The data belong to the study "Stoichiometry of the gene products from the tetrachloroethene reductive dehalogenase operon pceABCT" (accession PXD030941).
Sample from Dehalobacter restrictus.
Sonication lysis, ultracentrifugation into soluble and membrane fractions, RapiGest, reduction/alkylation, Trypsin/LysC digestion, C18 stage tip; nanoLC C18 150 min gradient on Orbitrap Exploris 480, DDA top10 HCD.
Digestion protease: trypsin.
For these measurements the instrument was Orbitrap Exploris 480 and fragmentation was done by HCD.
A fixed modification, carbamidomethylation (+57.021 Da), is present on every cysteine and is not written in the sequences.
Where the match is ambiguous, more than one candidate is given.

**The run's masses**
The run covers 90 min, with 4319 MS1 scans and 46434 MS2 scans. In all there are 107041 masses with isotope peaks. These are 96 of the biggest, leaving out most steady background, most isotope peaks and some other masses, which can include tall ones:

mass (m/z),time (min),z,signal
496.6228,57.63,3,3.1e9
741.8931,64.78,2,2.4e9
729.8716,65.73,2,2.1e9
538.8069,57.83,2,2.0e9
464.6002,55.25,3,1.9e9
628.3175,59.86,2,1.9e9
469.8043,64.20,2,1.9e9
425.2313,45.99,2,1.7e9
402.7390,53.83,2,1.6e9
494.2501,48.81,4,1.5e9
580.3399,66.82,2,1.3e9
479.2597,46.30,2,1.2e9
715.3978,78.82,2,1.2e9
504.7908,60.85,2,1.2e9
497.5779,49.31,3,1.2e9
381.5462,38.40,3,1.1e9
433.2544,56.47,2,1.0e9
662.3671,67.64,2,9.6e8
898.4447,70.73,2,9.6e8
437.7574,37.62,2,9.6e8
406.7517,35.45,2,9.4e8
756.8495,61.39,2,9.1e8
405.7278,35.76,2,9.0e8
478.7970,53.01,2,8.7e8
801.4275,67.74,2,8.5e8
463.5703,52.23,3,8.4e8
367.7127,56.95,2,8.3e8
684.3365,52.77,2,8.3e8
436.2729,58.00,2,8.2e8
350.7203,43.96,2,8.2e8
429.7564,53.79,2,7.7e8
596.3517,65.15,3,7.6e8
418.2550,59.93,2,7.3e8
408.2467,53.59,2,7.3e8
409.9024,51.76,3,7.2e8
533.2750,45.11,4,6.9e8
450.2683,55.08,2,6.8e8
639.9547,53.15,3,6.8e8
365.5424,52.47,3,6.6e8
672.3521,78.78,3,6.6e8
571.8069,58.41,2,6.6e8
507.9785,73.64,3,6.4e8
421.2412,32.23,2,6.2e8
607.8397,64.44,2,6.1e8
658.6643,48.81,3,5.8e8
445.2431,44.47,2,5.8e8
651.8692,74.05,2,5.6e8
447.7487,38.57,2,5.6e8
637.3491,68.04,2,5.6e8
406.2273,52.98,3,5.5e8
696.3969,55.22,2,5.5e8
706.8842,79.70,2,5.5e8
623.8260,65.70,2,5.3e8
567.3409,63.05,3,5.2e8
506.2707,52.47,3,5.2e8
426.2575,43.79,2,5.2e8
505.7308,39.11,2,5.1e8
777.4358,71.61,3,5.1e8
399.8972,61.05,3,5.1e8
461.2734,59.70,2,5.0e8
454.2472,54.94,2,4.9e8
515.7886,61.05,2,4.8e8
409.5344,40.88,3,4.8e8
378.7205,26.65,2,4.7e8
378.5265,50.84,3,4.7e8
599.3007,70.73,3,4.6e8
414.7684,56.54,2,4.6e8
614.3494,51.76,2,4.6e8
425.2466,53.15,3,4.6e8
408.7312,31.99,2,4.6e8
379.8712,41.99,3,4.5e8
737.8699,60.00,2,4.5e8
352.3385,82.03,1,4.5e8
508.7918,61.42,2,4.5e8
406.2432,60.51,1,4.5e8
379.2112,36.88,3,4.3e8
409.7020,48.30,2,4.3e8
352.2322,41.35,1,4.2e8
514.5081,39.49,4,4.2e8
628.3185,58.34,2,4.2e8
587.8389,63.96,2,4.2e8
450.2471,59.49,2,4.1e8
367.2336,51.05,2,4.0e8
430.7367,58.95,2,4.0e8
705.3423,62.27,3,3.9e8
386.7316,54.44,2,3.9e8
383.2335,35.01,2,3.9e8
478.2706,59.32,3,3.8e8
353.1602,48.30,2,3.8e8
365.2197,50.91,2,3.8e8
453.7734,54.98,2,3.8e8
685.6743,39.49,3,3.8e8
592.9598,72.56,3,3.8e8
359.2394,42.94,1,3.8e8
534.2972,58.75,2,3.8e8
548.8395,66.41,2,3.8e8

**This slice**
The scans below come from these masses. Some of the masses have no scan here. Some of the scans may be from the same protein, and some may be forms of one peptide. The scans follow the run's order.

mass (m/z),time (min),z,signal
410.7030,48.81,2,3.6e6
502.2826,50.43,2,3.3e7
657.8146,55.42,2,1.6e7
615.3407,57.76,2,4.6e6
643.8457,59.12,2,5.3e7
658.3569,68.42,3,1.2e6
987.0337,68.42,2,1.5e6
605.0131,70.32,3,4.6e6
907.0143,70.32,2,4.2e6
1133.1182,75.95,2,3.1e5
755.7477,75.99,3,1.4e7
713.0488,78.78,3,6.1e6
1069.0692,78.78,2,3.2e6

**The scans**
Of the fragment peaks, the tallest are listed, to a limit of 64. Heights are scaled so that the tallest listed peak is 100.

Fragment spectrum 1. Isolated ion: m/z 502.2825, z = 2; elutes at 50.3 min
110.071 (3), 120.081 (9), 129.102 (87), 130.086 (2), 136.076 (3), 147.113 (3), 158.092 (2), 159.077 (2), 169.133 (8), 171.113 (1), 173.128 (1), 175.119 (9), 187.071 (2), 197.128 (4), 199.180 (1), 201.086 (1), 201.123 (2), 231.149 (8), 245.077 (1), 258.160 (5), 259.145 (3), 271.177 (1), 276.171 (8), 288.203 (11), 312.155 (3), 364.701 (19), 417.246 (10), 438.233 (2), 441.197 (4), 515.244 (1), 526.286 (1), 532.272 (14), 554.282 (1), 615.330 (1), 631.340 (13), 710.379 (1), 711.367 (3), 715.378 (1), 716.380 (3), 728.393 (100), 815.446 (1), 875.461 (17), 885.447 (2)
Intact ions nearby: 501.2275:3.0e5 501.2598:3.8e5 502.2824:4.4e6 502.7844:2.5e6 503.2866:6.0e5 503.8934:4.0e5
Annotation:
  120.081 immonium F
  158.092 y1-NH3+
  169.133 internal PV-CO
  175.119 y1+
  197.128 internal PV
  245.077 internal DE
  258.160 b2-H2O+
  259.145 b2-NH3+
  271.177 y2-NH3+
  276.171 b2+
  288.203 y2+
  312.155 internal PVD
  364.701 y6++
  417.246 y3+
  438.233 y7++
  441.197 internal PVDE
  515.244 y4-NH3+
  532.272 y4+
  554.282 internal PVDEL
  631.340 y5+
  710.379 y6-H2O+
  711.367 y6-NH3+
  728.393 y6+
  875.461 y7+
Proposed peptide: KFPVDELR
ID confidence: 99%
Lower-ranked matches: none

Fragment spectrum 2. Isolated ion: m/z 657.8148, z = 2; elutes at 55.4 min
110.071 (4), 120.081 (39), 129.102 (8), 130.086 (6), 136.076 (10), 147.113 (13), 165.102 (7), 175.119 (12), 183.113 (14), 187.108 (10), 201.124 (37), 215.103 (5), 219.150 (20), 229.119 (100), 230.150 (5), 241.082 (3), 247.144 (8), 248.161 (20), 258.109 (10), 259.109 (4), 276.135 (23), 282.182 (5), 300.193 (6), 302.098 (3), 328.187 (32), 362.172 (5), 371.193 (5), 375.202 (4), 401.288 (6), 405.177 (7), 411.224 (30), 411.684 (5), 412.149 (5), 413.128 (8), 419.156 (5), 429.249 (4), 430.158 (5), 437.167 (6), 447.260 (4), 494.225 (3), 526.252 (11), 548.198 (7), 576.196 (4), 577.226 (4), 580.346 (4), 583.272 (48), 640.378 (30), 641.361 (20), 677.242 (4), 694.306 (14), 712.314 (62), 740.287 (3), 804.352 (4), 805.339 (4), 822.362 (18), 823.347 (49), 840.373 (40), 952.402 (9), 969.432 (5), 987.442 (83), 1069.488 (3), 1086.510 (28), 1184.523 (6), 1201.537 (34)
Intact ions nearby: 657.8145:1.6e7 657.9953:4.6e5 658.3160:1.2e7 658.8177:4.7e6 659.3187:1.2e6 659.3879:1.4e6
Annotation:
  120.081 immonium F
  129.102 y1-H2O+
  130.086 y1-NH3+
  136.076 immonium Y
  147.113 y1+
  187.108 internal DV-CO
  201.124 a2+
  215.103 internal DV
  219.150 internal VF-CO
  229.119 b2+
  230.150 y2-H2O+
  247.144 internal VF
  248.161 y2+
  258.109 internal QE
  276.135 internal FQ
  300.193 a3+
  302.098 internal EGD
  328.187 b3+
  362.172 internal DVF
  375.202 internal VFQ
  405.177 internal FQE
  411.224 y3+
  411.684 y7-H2O++
  430.158 internal QEGD
  437.167 internal GDYT
  494.225 y8++
  526.252 y4+
  583.272 y5+
  694.306 y6-H2O+
  712.314 y6+
  822.362 y7-H2O+
  823.347 y7-NH3+
  840.373 y7+
  969.432 y8-H2O+
  987.442 y8+
  1069.488 y9-NH3+
  1086.510 y9+
  1201.537 y10+
Proposed peptide: IDVFQEGDYTK
ID confidence: 99%
Lower-ranked matches: none

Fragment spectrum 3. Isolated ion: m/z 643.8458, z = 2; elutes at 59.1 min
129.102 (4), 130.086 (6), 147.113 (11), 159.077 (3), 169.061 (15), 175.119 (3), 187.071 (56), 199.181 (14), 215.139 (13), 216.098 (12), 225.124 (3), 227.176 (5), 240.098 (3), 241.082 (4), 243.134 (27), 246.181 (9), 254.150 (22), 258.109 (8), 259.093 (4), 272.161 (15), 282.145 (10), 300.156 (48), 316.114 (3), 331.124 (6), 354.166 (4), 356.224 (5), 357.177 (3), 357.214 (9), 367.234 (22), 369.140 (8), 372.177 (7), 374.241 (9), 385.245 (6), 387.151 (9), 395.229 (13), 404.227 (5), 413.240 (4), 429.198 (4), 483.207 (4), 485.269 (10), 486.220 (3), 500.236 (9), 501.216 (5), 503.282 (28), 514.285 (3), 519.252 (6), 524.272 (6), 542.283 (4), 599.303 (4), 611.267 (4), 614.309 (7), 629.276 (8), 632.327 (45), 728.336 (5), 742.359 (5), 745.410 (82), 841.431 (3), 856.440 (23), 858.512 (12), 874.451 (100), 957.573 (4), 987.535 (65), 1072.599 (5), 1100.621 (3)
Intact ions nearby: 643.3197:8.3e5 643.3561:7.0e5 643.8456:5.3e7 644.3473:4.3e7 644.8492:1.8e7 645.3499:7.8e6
Annotation:
  129.102 y1-H2O+
  130.086 y1-NH3+
  147.113 y1+
  159.077 a2+
  169.061 b2-H2O+
  187.071 b2+
  199.181 internal II-CO
  215.139 internal IE-CO
  225.124 internal IE-H2O
  227.176 internal II
  240.098 internal EQ-H2O
  241.082 internal EE-H2O
  243.134 internal IE
  246.181 y2+
  258.109 internal EQ
  259.093 internal EE
  272.161 a3+
  282.145 b3-H2O+
  300.156 b3+
  354.166 internal ELE-H2O
  357.177 internal EQV
  357.214 y3-NH3+
  369.140 internal EEQ-H2O
  372.177 internal ELE
  374.241 y3+
  385.245 a4+
  387.151 internal EEQ
  395.229 b4-H2O+
  413.240 b4+
  485.269 y4-H2O+
  486.220 internal EEQV
  500.236 internal LEEQ
  501.216 internal ELEE
  503.282 y4+
  514.285 a5+
  524.272 b5-H2O+
  542.283 b5+
  614.309 y5-H2O+
  632.327 y5+
  745.410 y6+
  856.440 y7-H2O+
  874.451 y7+
  987.535 y8+
  1100.621 y9+
Proposed peptide: EGIIELEEQVK
ID confidence: 99%
Lower-ranked matches: none

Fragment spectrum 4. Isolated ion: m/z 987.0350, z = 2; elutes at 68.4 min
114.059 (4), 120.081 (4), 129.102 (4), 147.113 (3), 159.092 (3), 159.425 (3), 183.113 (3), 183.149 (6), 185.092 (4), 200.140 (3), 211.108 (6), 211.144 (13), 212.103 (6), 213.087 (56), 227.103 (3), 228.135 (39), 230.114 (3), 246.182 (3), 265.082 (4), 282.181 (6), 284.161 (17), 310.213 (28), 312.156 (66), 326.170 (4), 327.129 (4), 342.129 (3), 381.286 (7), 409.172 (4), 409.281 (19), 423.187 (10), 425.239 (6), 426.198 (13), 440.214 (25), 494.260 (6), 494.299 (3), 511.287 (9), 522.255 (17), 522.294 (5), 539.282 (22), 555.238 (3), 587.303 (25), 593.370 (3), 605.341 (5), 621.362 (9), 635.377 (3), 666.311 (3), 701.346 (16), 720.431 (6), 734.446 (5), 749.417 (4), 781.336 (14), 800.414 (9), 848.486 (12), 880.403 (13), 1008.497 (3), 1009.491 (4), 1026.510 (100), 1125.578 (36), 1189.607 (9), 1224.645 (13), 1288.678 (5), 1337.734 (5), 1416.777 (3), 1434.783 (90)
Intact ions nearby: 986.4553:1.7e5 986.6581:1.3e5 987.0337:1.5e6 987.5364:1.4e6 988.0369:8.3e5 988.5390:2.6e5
Annotation:
  129.102 y1-H2O+
  147.113 y1+
  183.149 internal PL-CO
  185.092 internal PD-CO
  200.140 a2+
  211.108 b2-NH3+
  211.144 internal PL
  212.103 internal NP
  213.087 internal PD
  227.103 internal PE
  228.135 b2+
  246.182 y2+
  310.213 internal VPL
  312.156 internal PDV
  326.170 internal VPE
  327.129 internal NPD
  342.129 internal PED
  409.281 internal VPLV
  423.187 b4-NH3+
  425.239 internal DVPL
  426.198 internal NPDV
  440.214 b4+
  511.287 a5+
  522.255 b5-NH3+
  522.294 internal PDVPL
  539.282 b5+
  587.303 y5+
  621.362 internal PDVPLV
  635.377 internal PLVVPE
  666.311 internal PEVNPE
  701.346 y6+
  749.417 b7+
  800.414 y7+
  848.486 b8+
  1008.497 y9-H2O+
  1009.491 y9-NH3+
  1026.510 y9+
  1125.578 y10+
  1224.645 y11+
  1337.734 y12+
  1416.777 y13-H2O+
  1434.783 y13+
Proposed peptide: LNPDVPLVVPEVNPEDVK
ID confidence: 99%
Lower-ranked matches: none

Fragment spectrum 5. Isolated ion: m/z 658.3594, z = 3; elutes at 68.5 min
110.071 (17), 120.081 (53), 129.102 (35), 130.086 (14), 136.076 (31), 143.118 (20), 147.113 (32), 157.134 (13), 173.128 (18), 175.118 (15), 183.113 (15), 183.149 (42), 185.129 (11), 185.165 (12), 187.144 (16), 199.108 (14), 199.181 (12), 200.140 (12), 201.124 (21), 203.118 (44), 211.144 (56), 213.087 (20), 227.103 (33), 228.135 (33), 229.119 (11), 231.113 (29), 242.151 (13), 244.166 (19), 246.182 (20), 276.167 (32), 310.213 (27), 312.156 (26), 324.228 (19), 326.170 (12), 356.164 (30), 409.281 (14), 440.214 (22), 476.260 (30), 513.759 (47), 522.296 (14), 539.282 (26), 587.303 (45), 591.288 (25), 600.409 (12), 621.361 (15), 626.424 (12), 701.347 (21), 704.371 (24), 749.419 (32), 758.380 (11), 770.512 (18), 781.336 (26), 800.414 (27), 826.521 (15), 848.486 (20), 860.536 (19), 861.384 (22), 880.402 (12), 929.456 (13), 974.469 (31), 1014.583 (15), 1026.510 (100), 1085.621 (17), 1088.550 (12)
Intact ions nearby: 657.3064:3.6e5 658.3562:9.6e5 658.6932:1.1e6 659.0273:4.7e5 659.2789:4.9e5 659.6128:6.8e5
Same neutral mass as scan 4, at another charge and at about the same time. The peaks in common include scan 4's b7+, b8+, y1+, y2+, y5+, y6+, y7+ and y9+.
Annotation:
  129.102 y1-H2O+
  130.086 y1-NH3+
  147.113 y1+
  200.140 a2+
  228.135 b2+
  246.182 y2+
  310.213 internal VPL
  312.156 internal PDV
  326.170 internal VPE
  409.281 internal VPLV
  440.214 b4+
  513.759 y9++
  539.282 b5+
  587.303 y5+
  621.361 internal PDVPLV
  701.347 y6+
  749.419 b7+
  800.414 y7+
  848.486 b8+
  929.456 y8+
  1026.510 y9+
Proposed peptide: LNPDVPLVVPEVNPEDVK
ID confidence: 99%
Lower-ranked matches: none

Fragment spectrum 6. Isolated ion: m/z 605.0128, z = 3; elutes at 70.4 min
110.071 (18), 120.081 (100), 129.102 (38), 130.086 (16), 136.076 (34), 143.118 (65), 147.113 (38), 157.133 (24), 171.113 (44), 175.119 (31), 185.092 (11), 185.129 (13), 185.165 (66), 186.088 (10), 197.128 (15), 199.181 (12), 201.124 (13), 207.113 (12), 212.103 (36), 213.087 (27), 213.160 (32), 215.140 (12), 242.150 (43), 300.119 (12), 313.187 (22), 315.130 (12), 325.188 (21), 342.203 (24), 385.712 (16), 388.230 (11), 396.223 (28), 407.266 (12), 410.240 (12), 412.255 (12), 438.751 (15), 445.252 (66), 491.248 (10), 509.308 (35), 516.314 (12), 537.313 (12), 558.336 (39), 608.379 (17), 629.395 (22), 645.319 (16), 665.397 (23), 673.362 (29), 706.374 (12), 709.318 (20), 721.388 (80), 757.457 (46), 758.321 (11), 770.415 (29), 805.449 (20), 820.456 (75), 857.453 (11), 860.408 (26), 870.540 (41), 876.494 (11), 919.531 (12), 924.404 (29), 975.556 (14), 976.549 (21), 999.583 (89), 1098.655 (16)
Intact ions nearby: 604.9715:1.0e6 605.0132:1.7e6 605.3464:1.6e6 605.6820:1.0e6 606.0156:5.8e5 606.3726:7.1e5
Annotation:
  120.081 immonium F
  129.102 y1-H2O+
  130.086 y1-NH3+
  147.113 y1+
  212.103 b2+
  313.187 internal GVVG
  315.130 internal GQE
  325.188 b3+
  396.223 b4+
  407.266 y3+
  412.255 internal NIAI
  509.308 b5+
  608.379 b6+
  665.397 b7+
  721.388 y6+
  820.456 y7+
  876.494 b10-H2O+
  919.531 y8+
  975.556 b11-H2O+
  976.549 y9+
Proposed peptide: PNIAIVGATGVVGQEFLK
ID confidence: 99%
Lower-ranked matches: none

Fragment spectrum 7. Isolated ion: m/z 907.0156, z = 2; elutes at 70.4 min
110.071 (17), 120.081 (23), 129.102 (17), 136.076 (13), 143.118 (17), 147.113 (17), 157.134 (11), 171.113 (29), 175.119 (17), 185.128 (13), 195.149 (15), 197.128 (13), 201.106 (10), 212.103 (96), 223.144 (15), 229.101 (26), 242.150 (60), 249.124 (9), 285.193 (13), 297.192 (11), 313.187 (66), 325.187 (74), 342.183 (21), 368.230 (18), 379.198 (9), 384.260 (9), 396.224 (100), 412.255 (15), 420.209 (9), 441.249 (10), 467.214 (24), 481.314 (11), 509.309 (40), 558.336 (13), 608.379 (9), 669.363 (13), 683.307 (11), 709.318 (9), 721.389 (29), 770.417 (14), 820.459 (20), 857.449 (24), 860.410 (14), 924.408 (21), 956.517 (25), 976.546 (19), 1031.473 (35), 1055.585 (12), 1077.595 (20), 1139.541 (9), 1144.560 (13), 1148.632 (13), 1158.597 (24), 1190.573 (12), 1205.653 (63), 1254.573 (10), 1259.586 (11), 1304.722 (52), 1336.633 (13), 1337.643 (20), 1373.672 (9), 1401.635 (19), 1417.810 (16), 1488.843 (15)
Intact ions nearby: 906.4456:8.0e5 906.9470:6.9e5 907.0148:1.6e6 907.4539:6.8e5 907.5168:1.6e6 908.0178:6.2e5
Same neutral mass as scan 6, at another charge and at about the same time. Shared peaks include that scan's b3+, b4+, b5+, b6+, y1+, y6+, y7+ and y9+.
Annotation:
  120.081 immonium F
  129.102 y1-H2O+
  147.113 y1+
  157.134 internal IA-CO
  185.128 internal IA
  212.103 b2+
  297.192 a3+
  325.187 b3+
  368.230 a4+
  379.198 b4-NH3+
  396.224 b4+
  481.314 a5+
  509.309 b5+
  608.379 b6+
  721.389 y6+
  820.459 y7+
  976.546 y9+
  1077.595 y10+
  1148.632 y11+
  1205.653 y12+
  1304.722 y13+
  1417.810 y14+
  1488.843 y15+
Proposed peptide: PNIAIVGATGVVGQEFLK
ID confidence: 99%
Lower-ranked matches: none
Apparently also in the isolation window: AVAAVFDTISQAM(ox)ASGEK, charge 2, m/z 906.45; its peaks: b2+ 171.113, b3+ 242.150, b4+ 313.187, b5+ 412.255, y4+ 420.209, y7+ 709.318, y9+ 924.408

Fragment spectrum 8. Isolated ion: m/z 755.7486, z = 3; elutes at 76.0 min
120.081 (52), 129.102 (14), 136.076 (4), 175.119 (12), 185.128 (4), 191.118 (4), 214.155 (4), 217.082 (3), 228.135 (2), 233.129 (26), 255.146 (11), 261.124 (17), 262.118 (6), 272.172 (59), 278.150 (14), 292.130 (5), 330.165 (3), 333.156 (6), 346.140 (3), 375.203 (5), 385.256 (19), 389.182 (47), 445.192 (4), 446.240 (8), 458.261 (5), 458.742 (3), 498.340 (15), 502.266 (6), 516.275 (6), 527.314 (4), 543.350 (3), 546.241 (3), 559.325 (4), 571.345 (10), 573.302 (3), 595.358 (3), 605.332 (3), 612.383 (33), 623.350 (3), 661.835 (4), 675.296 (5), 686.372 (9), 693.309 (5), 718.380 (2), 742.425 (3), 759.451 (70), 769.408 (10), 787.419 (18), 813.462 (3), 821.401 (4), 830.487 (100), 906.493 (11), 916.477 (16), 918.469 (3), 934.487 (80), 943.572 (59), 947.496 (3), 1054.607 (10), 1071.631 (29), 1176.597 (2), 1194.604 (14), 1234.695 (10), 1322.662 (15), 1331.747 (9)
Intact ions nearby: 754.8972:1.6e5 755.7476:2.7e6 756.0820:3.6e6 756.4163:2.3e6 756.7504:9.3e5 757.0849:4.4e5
Annotation:
  120.081 immonium F
  136.076 immonium Y
  175.119 y1+
  185.128 internal IA
  217.082 internal TD
  228.135 internal NL
  233.129 internal PY-CO
  255.146 y2-NH3+
  261.124 internal PY
  262.118 internal FN
  272.172 y2+
  292.130 internal YQ
  330.165 internal ITD
  333.156 internal AFN
  375.203 internal FNL
  385.256 y3+
  389.182 internal PYQ
  445.192 internal TDID
  446.240 internal IAFN
  458.261 b4+
  458.742 b8-H2O++
  498.340 y4+
  502.266 internal PYQI
  516.275 b9++
  543.350 a5+
  571.345 b5+
  573.302 internal PYQIA
  595.358 y5-NH3+
  612.383 y5+
  661.835 b11++
  686.372 b6+
  718.380 b12++
  742.425 y6-NH3+
  759.451 y6+
  769.408 b7-H2O+
  787.419 b7+
  813.462 y7-NH3+
  830.487 y7+
  906.493 a8+
  916.477 b8-H2O+
  934.487 b8+
  943.572 y8+
  1054.607 y9-NH3+
  1071.631 y9+
  1176.597 b10-H2O+
  1194.604 b10+
  1234.695 y10+
  1322.662 b11+
  1331.747 y11+
Proposed peptide: KITDIDTFPYQIAFNLIPR
ID confidence: 99%
Lower-ranked matches: none

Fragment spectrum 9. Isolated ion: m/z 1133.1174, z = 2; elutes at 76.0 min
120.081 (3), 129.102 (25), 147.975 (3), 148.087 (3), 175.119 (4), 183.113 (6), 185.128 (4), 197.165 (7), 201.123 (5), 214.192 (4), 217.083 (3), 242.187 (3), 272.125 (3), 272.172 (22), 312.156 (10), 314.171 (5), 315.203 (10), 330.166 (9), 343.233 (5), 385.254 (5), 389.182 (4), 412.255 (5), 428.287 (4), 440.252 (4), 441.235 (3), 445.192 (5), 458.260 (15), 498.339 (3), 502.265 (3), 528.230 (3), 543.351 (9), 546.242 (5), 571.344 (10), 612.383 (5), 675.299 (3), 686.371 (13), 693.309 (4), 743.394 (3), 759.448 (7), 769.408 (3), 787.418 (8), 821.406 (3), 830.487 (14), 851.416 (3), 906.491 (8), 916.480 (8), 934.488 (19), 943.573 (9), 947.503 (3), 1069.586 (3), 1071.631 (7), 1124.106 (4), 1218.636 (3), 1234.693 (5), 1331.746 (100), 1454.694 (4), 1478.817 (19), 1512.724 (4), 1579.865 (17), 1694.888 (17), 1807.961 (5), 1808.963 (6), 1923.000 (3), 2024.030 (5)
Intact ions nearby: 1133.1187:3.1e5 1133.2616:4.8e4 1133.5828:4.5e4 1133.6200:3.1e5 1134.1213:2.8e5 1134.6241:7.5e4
Same neutral mass as scan 8, at another charge and at about the same time. The peaks in common include scan 8's y4+, y5+, y6+, y7+, y8+, y9+, y10+ and y11+.
Annotation:
  120.081 immonium F
  175.119 y1+
  185.128 internal IA
  214.192 a2+
  217.083 internal TD
  242.187 b2+
  272.172 y2+
  312.156 internal ITD-H2O
  330.166 internal ITD
  343.233 b3+
  385.254 y3+
  389.182 internal PYQ
  440.252 b4-H2O+
  441.235 b4-NH3+
  445.192 internal TDID
  458.260 b4+
  498.339 y4+
  502.265 internal PYQI
  543.351 a5+
  571.344 b5+
  612.383 y5+
  686.371 b6+
  759.448 y6+
  769.408 b7-H2O+
  787.418 b7+
  830.487 y7+
  906.491 a8+
  916.480 b8-H2O+
  934.488 b8+
  943.573 y8+
  1071.631 y9+
  1124.106 precursor-H2O++
  1234.693 y10+
  1331.746 y11+
  1478.817 y12+
  1579.865 y13+
  1694.888 y14+
  1807.961 y15+
  1808.963 y15+ isotope
  1923.000 y16+
  2024.030 y17+
Proposed peptide: KITDIDTFPYQIAFNLIPR
ID confidence: 99%
Lower-ranked matches: none

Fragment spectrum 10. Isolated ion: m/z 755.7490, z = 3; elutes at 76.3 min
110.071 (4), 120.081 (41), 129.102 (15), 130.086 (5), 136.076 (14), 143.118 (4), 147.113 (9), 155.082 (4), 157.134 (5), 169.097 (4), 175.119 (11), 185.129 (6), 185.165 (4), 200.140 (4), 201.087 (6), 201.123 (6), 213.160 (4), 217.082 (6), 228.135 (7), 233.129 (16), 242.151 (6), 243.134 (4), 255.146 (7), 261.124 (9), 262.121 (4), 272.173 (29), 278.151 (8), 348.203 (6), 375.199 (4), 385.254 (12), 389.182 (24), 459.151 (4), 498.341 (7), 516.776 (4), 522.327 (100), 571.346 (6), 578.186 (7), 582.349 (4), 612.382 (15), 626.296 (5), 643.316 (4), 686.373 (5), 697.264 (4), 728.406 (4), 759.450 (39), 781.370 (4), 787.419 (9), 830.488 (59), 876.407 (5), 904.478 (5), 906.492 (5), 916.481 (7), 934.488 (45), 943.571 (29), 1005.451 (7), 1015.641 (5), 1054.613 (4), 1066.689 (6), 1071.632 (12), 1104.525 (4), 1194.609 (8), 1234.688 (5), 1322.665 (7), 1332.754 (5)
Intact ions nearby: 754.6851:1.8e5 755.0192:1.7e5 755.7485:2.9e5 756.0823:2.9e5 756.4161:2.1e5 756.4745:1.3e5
Same precursor as scan 8 and at about the same time. Recurring here: that scan's y3+, y4+, y5+, y6+, y7+, y8+, y9+ and y10+.
Annotation:
  120.081 immonium F
  136.076 immonium Y
  157.134 internal IA-CO
  175.119 y1+
  185.129 internal IA
  200.140 internal NL-CO
  217.082 internal TD
  228.135 internal NL
  233.129 internal PY-CO
  242.151 internal QI
  255.146 y2-NH3+
  261.124 internal PY
  262.121 internal FN
  272.173 y2+
  385.254 y3+
  389.182 internal PYQ
  498.341 y4+
  571.346 b5+
  612.382 y5+
  686.373 b6+
  759.450 y6+
  787.419 b7+
  830.488 y7+
  906.492 a8+
  916.481 b8-H2O+
  934.488 b8+
  943.571 y8+
  1054.613 y9-NH3+
  1071.632 y9+
  1194.609 b10+
  1234.688 y10+
  1322.665 b11+
Proposed peptide: KITDIDTFPYQIAFNLIPR
ID confidence: 99%
Lower-ranked matches: none

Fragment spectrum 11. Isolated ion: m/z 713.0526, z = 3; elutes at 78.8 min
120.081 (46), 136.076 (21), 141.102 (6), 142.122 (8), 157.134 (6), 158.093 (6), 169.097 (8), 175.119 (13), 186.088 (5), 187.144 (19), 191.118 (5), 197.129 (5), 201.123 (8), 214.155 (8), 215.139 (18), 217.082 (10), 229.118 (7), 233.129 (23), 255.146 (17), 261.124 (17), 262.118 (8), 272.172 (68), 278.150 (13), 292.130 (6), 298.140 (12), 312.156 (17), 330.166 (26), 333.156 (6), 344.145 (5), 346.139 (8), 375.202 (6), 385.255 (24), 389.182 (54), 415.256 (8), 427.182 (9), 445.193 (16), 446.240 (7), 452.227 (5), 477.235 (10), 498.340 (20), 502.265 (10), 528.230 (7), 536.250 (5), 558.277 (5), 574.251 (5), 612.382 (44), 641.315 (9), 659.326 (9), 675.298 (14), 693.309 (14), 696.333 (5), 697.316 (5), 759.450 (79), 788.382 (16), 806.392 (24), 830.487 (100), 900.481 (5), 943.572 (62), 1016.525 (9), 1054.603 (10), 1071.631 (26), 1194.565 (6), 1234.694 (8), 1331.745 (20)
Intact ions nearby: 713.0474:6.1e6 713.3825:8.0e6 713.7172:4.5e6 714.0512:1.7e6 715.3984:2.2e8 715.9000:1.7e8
Compared with scan 9, the neutral mass is about 128.08 Da lighter. The peaks in common include scan 9's y4+, y5+, y6+, y7+, y8+, y9+, y10+ and y11+. Moved by the same mass: scan 9's b6+ to 558.277 (b5+ here), b7+ to 659.326 (b6+ here), b8+ to 806.392 (b7+ here).
Annotation:
  120.081 immonium F
  136.076 immonium Y
  158.093 y1-NH3+
  175.119 y1+
  187.144 a2+
  197.129 b2-H2O+
  201.123 internal DI-CO
  215.139 b2+
  217.082 internal TD
  229.118 internal DI
  233.129 internal PY-CO
  255.146 y2-NH3+
  261.124 internal PY
  262.118 internal FN
  272.172 y2+
  292.130 internal YQ
  312.156 b3-H2O+
  330.166 b3+
  333.156 internal AFN
  344.145 internal DID
  375.202 internal FNL
  385.255 y3+
  389.182 internal PYQ
  445.193 internal TDID
  446.240 internal IAFN
  477.235 internal IDTF
  498.340 y4+
  502.265 internal PYQI
  536.250 internal FPYQ
  558.277 b5+
  612.382 y5+
  641.315 b6-H2O+
  659.326 b6+
  759.450 y6+
  788.382 b7-H2O+
  806.392 b7+
  830.487 y7+
  943.572 y8+
  1054.603 y9-NH3+
  1071.631 y9+
  1194.565 b10+
  1234.694 y10+
  1331.745 y11+
Proposed peptide: ITDIDTFPYQIAFNLIPR
ID confidence: 98%
Lower-ranked matches: none

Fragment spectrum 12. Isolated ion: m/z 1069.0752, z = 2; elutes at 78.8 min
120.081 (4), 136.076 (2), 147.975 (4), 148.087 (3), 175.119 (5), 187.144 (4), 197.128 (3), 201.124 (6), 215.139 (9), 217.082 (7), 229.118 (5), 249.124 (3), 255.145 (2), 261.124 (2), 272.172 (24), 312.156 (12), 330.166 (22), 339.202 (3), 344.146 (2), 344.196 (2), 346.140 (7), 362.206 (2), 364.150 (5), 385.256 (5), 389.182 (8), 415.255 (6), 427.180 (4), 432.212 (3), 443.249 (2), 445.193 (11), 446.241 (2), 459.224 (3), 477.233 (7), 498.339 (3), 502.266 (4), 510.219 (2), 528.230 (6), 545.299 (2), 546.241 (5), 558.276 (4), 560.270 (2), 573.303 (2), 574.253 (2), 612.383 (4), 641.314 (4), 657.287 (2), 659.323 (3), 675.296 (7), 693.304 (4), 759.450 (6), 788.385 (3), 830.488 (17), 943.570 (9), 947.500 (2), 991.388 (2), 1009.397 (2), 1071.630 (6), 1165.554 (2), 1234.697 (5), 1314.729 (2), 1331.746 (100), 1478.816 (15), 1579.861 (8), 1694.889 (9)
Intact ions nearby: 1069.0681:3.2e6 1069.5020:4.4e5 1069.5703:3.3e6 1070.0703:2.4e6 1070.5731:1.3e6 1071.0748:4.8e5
The same neutral mass as scan 11, at another charge and at about the same time. The peaks in common include scan 11's y4+, y5+, y6+, y7+, y8+, y9+, y10+ and y11+.
Annotation:
  120.081 immonium F
  136.076 immonium Y
  175.119 y1+
  187.144 a2+
  197.128 b2-H2O+
  201.124 internal DI-CO
  215.139 b2+
  217.082 internal TD
  229.118 internal DI
  249.124 internal TF
  255.145 y2-NH3+
  261.124 internal PY
  272.172 y2+
  312.156 b3-H2O+
  330.166 b3+
  344.146 internal DID
  346.140 internal DTF-H2O
  364.150 internal DTF
  385.256 y3+
  389.182 internal PYQ
  415.255 a4+
  443.249 b4+
  445.193 internal TDID
  446.241 internal IAFN
  477.233 internal IDTF
  498.339 y4+
  502.266 internal PYQI
  558.276 b5+
  573.303 internal PYQIA
  612.383 y5+
  641.314 b6-H2O+
  659.323 b6+
  759.450 y6+
  788.385 b7-H2O+
  830.488 y7+
  943.570 y8+
  1071.630 y9+
  1234.697 y10+
  1314.729 y11-NH3+
  1331.746 y11+
  1478.816 y12+
  1579.861 y13+
  1694.889 y14+
Proposed peptide: ITDIDTFPYQIAFNLIPR
ID confidence: 99%
Lower-ranked matches: none

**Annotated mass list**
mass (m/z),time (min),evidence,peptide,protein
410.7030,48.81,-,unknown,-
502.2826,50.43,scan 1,KFPVDELR,asd
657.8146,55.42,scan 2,IDVFQEGDYTK,asd
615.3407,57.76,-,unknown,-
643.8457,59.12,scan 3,EGIIELEEQVK,asd
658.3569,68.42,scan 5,LNPDVPLVVPEVNPEDVK,asd
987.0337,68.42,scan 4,LNPDVPLVVPEVNPEDVK,asd
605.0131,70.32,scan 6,PNIAIVGATGVVGQEFLK,asd
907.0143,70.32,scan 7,PNIAIVGATGVVGQEFLK,asd
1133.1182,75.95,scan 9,KITDIDTFPYQIAFNLIPR,asd
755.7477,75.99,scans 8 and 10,KITDIDTFPYQIAFNLIPR,asd
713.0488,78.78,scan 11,ITDIDTFPYQIAFNLIPR,asd
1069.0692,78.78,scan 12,ITDIDTFPYQIAFNLIPR,asd

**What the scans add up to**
- Scans 1, 2, 3, 4, 5, 6, 7, 8, 9, 10, 11 and 12: 7 peptides of Aspartate-semialdehyde dehydrogenase (asd, A0A857DJ97). These scans cover residues 2-19, 25-32, 98-115, 161-171 and 178-207 of its 330 residues.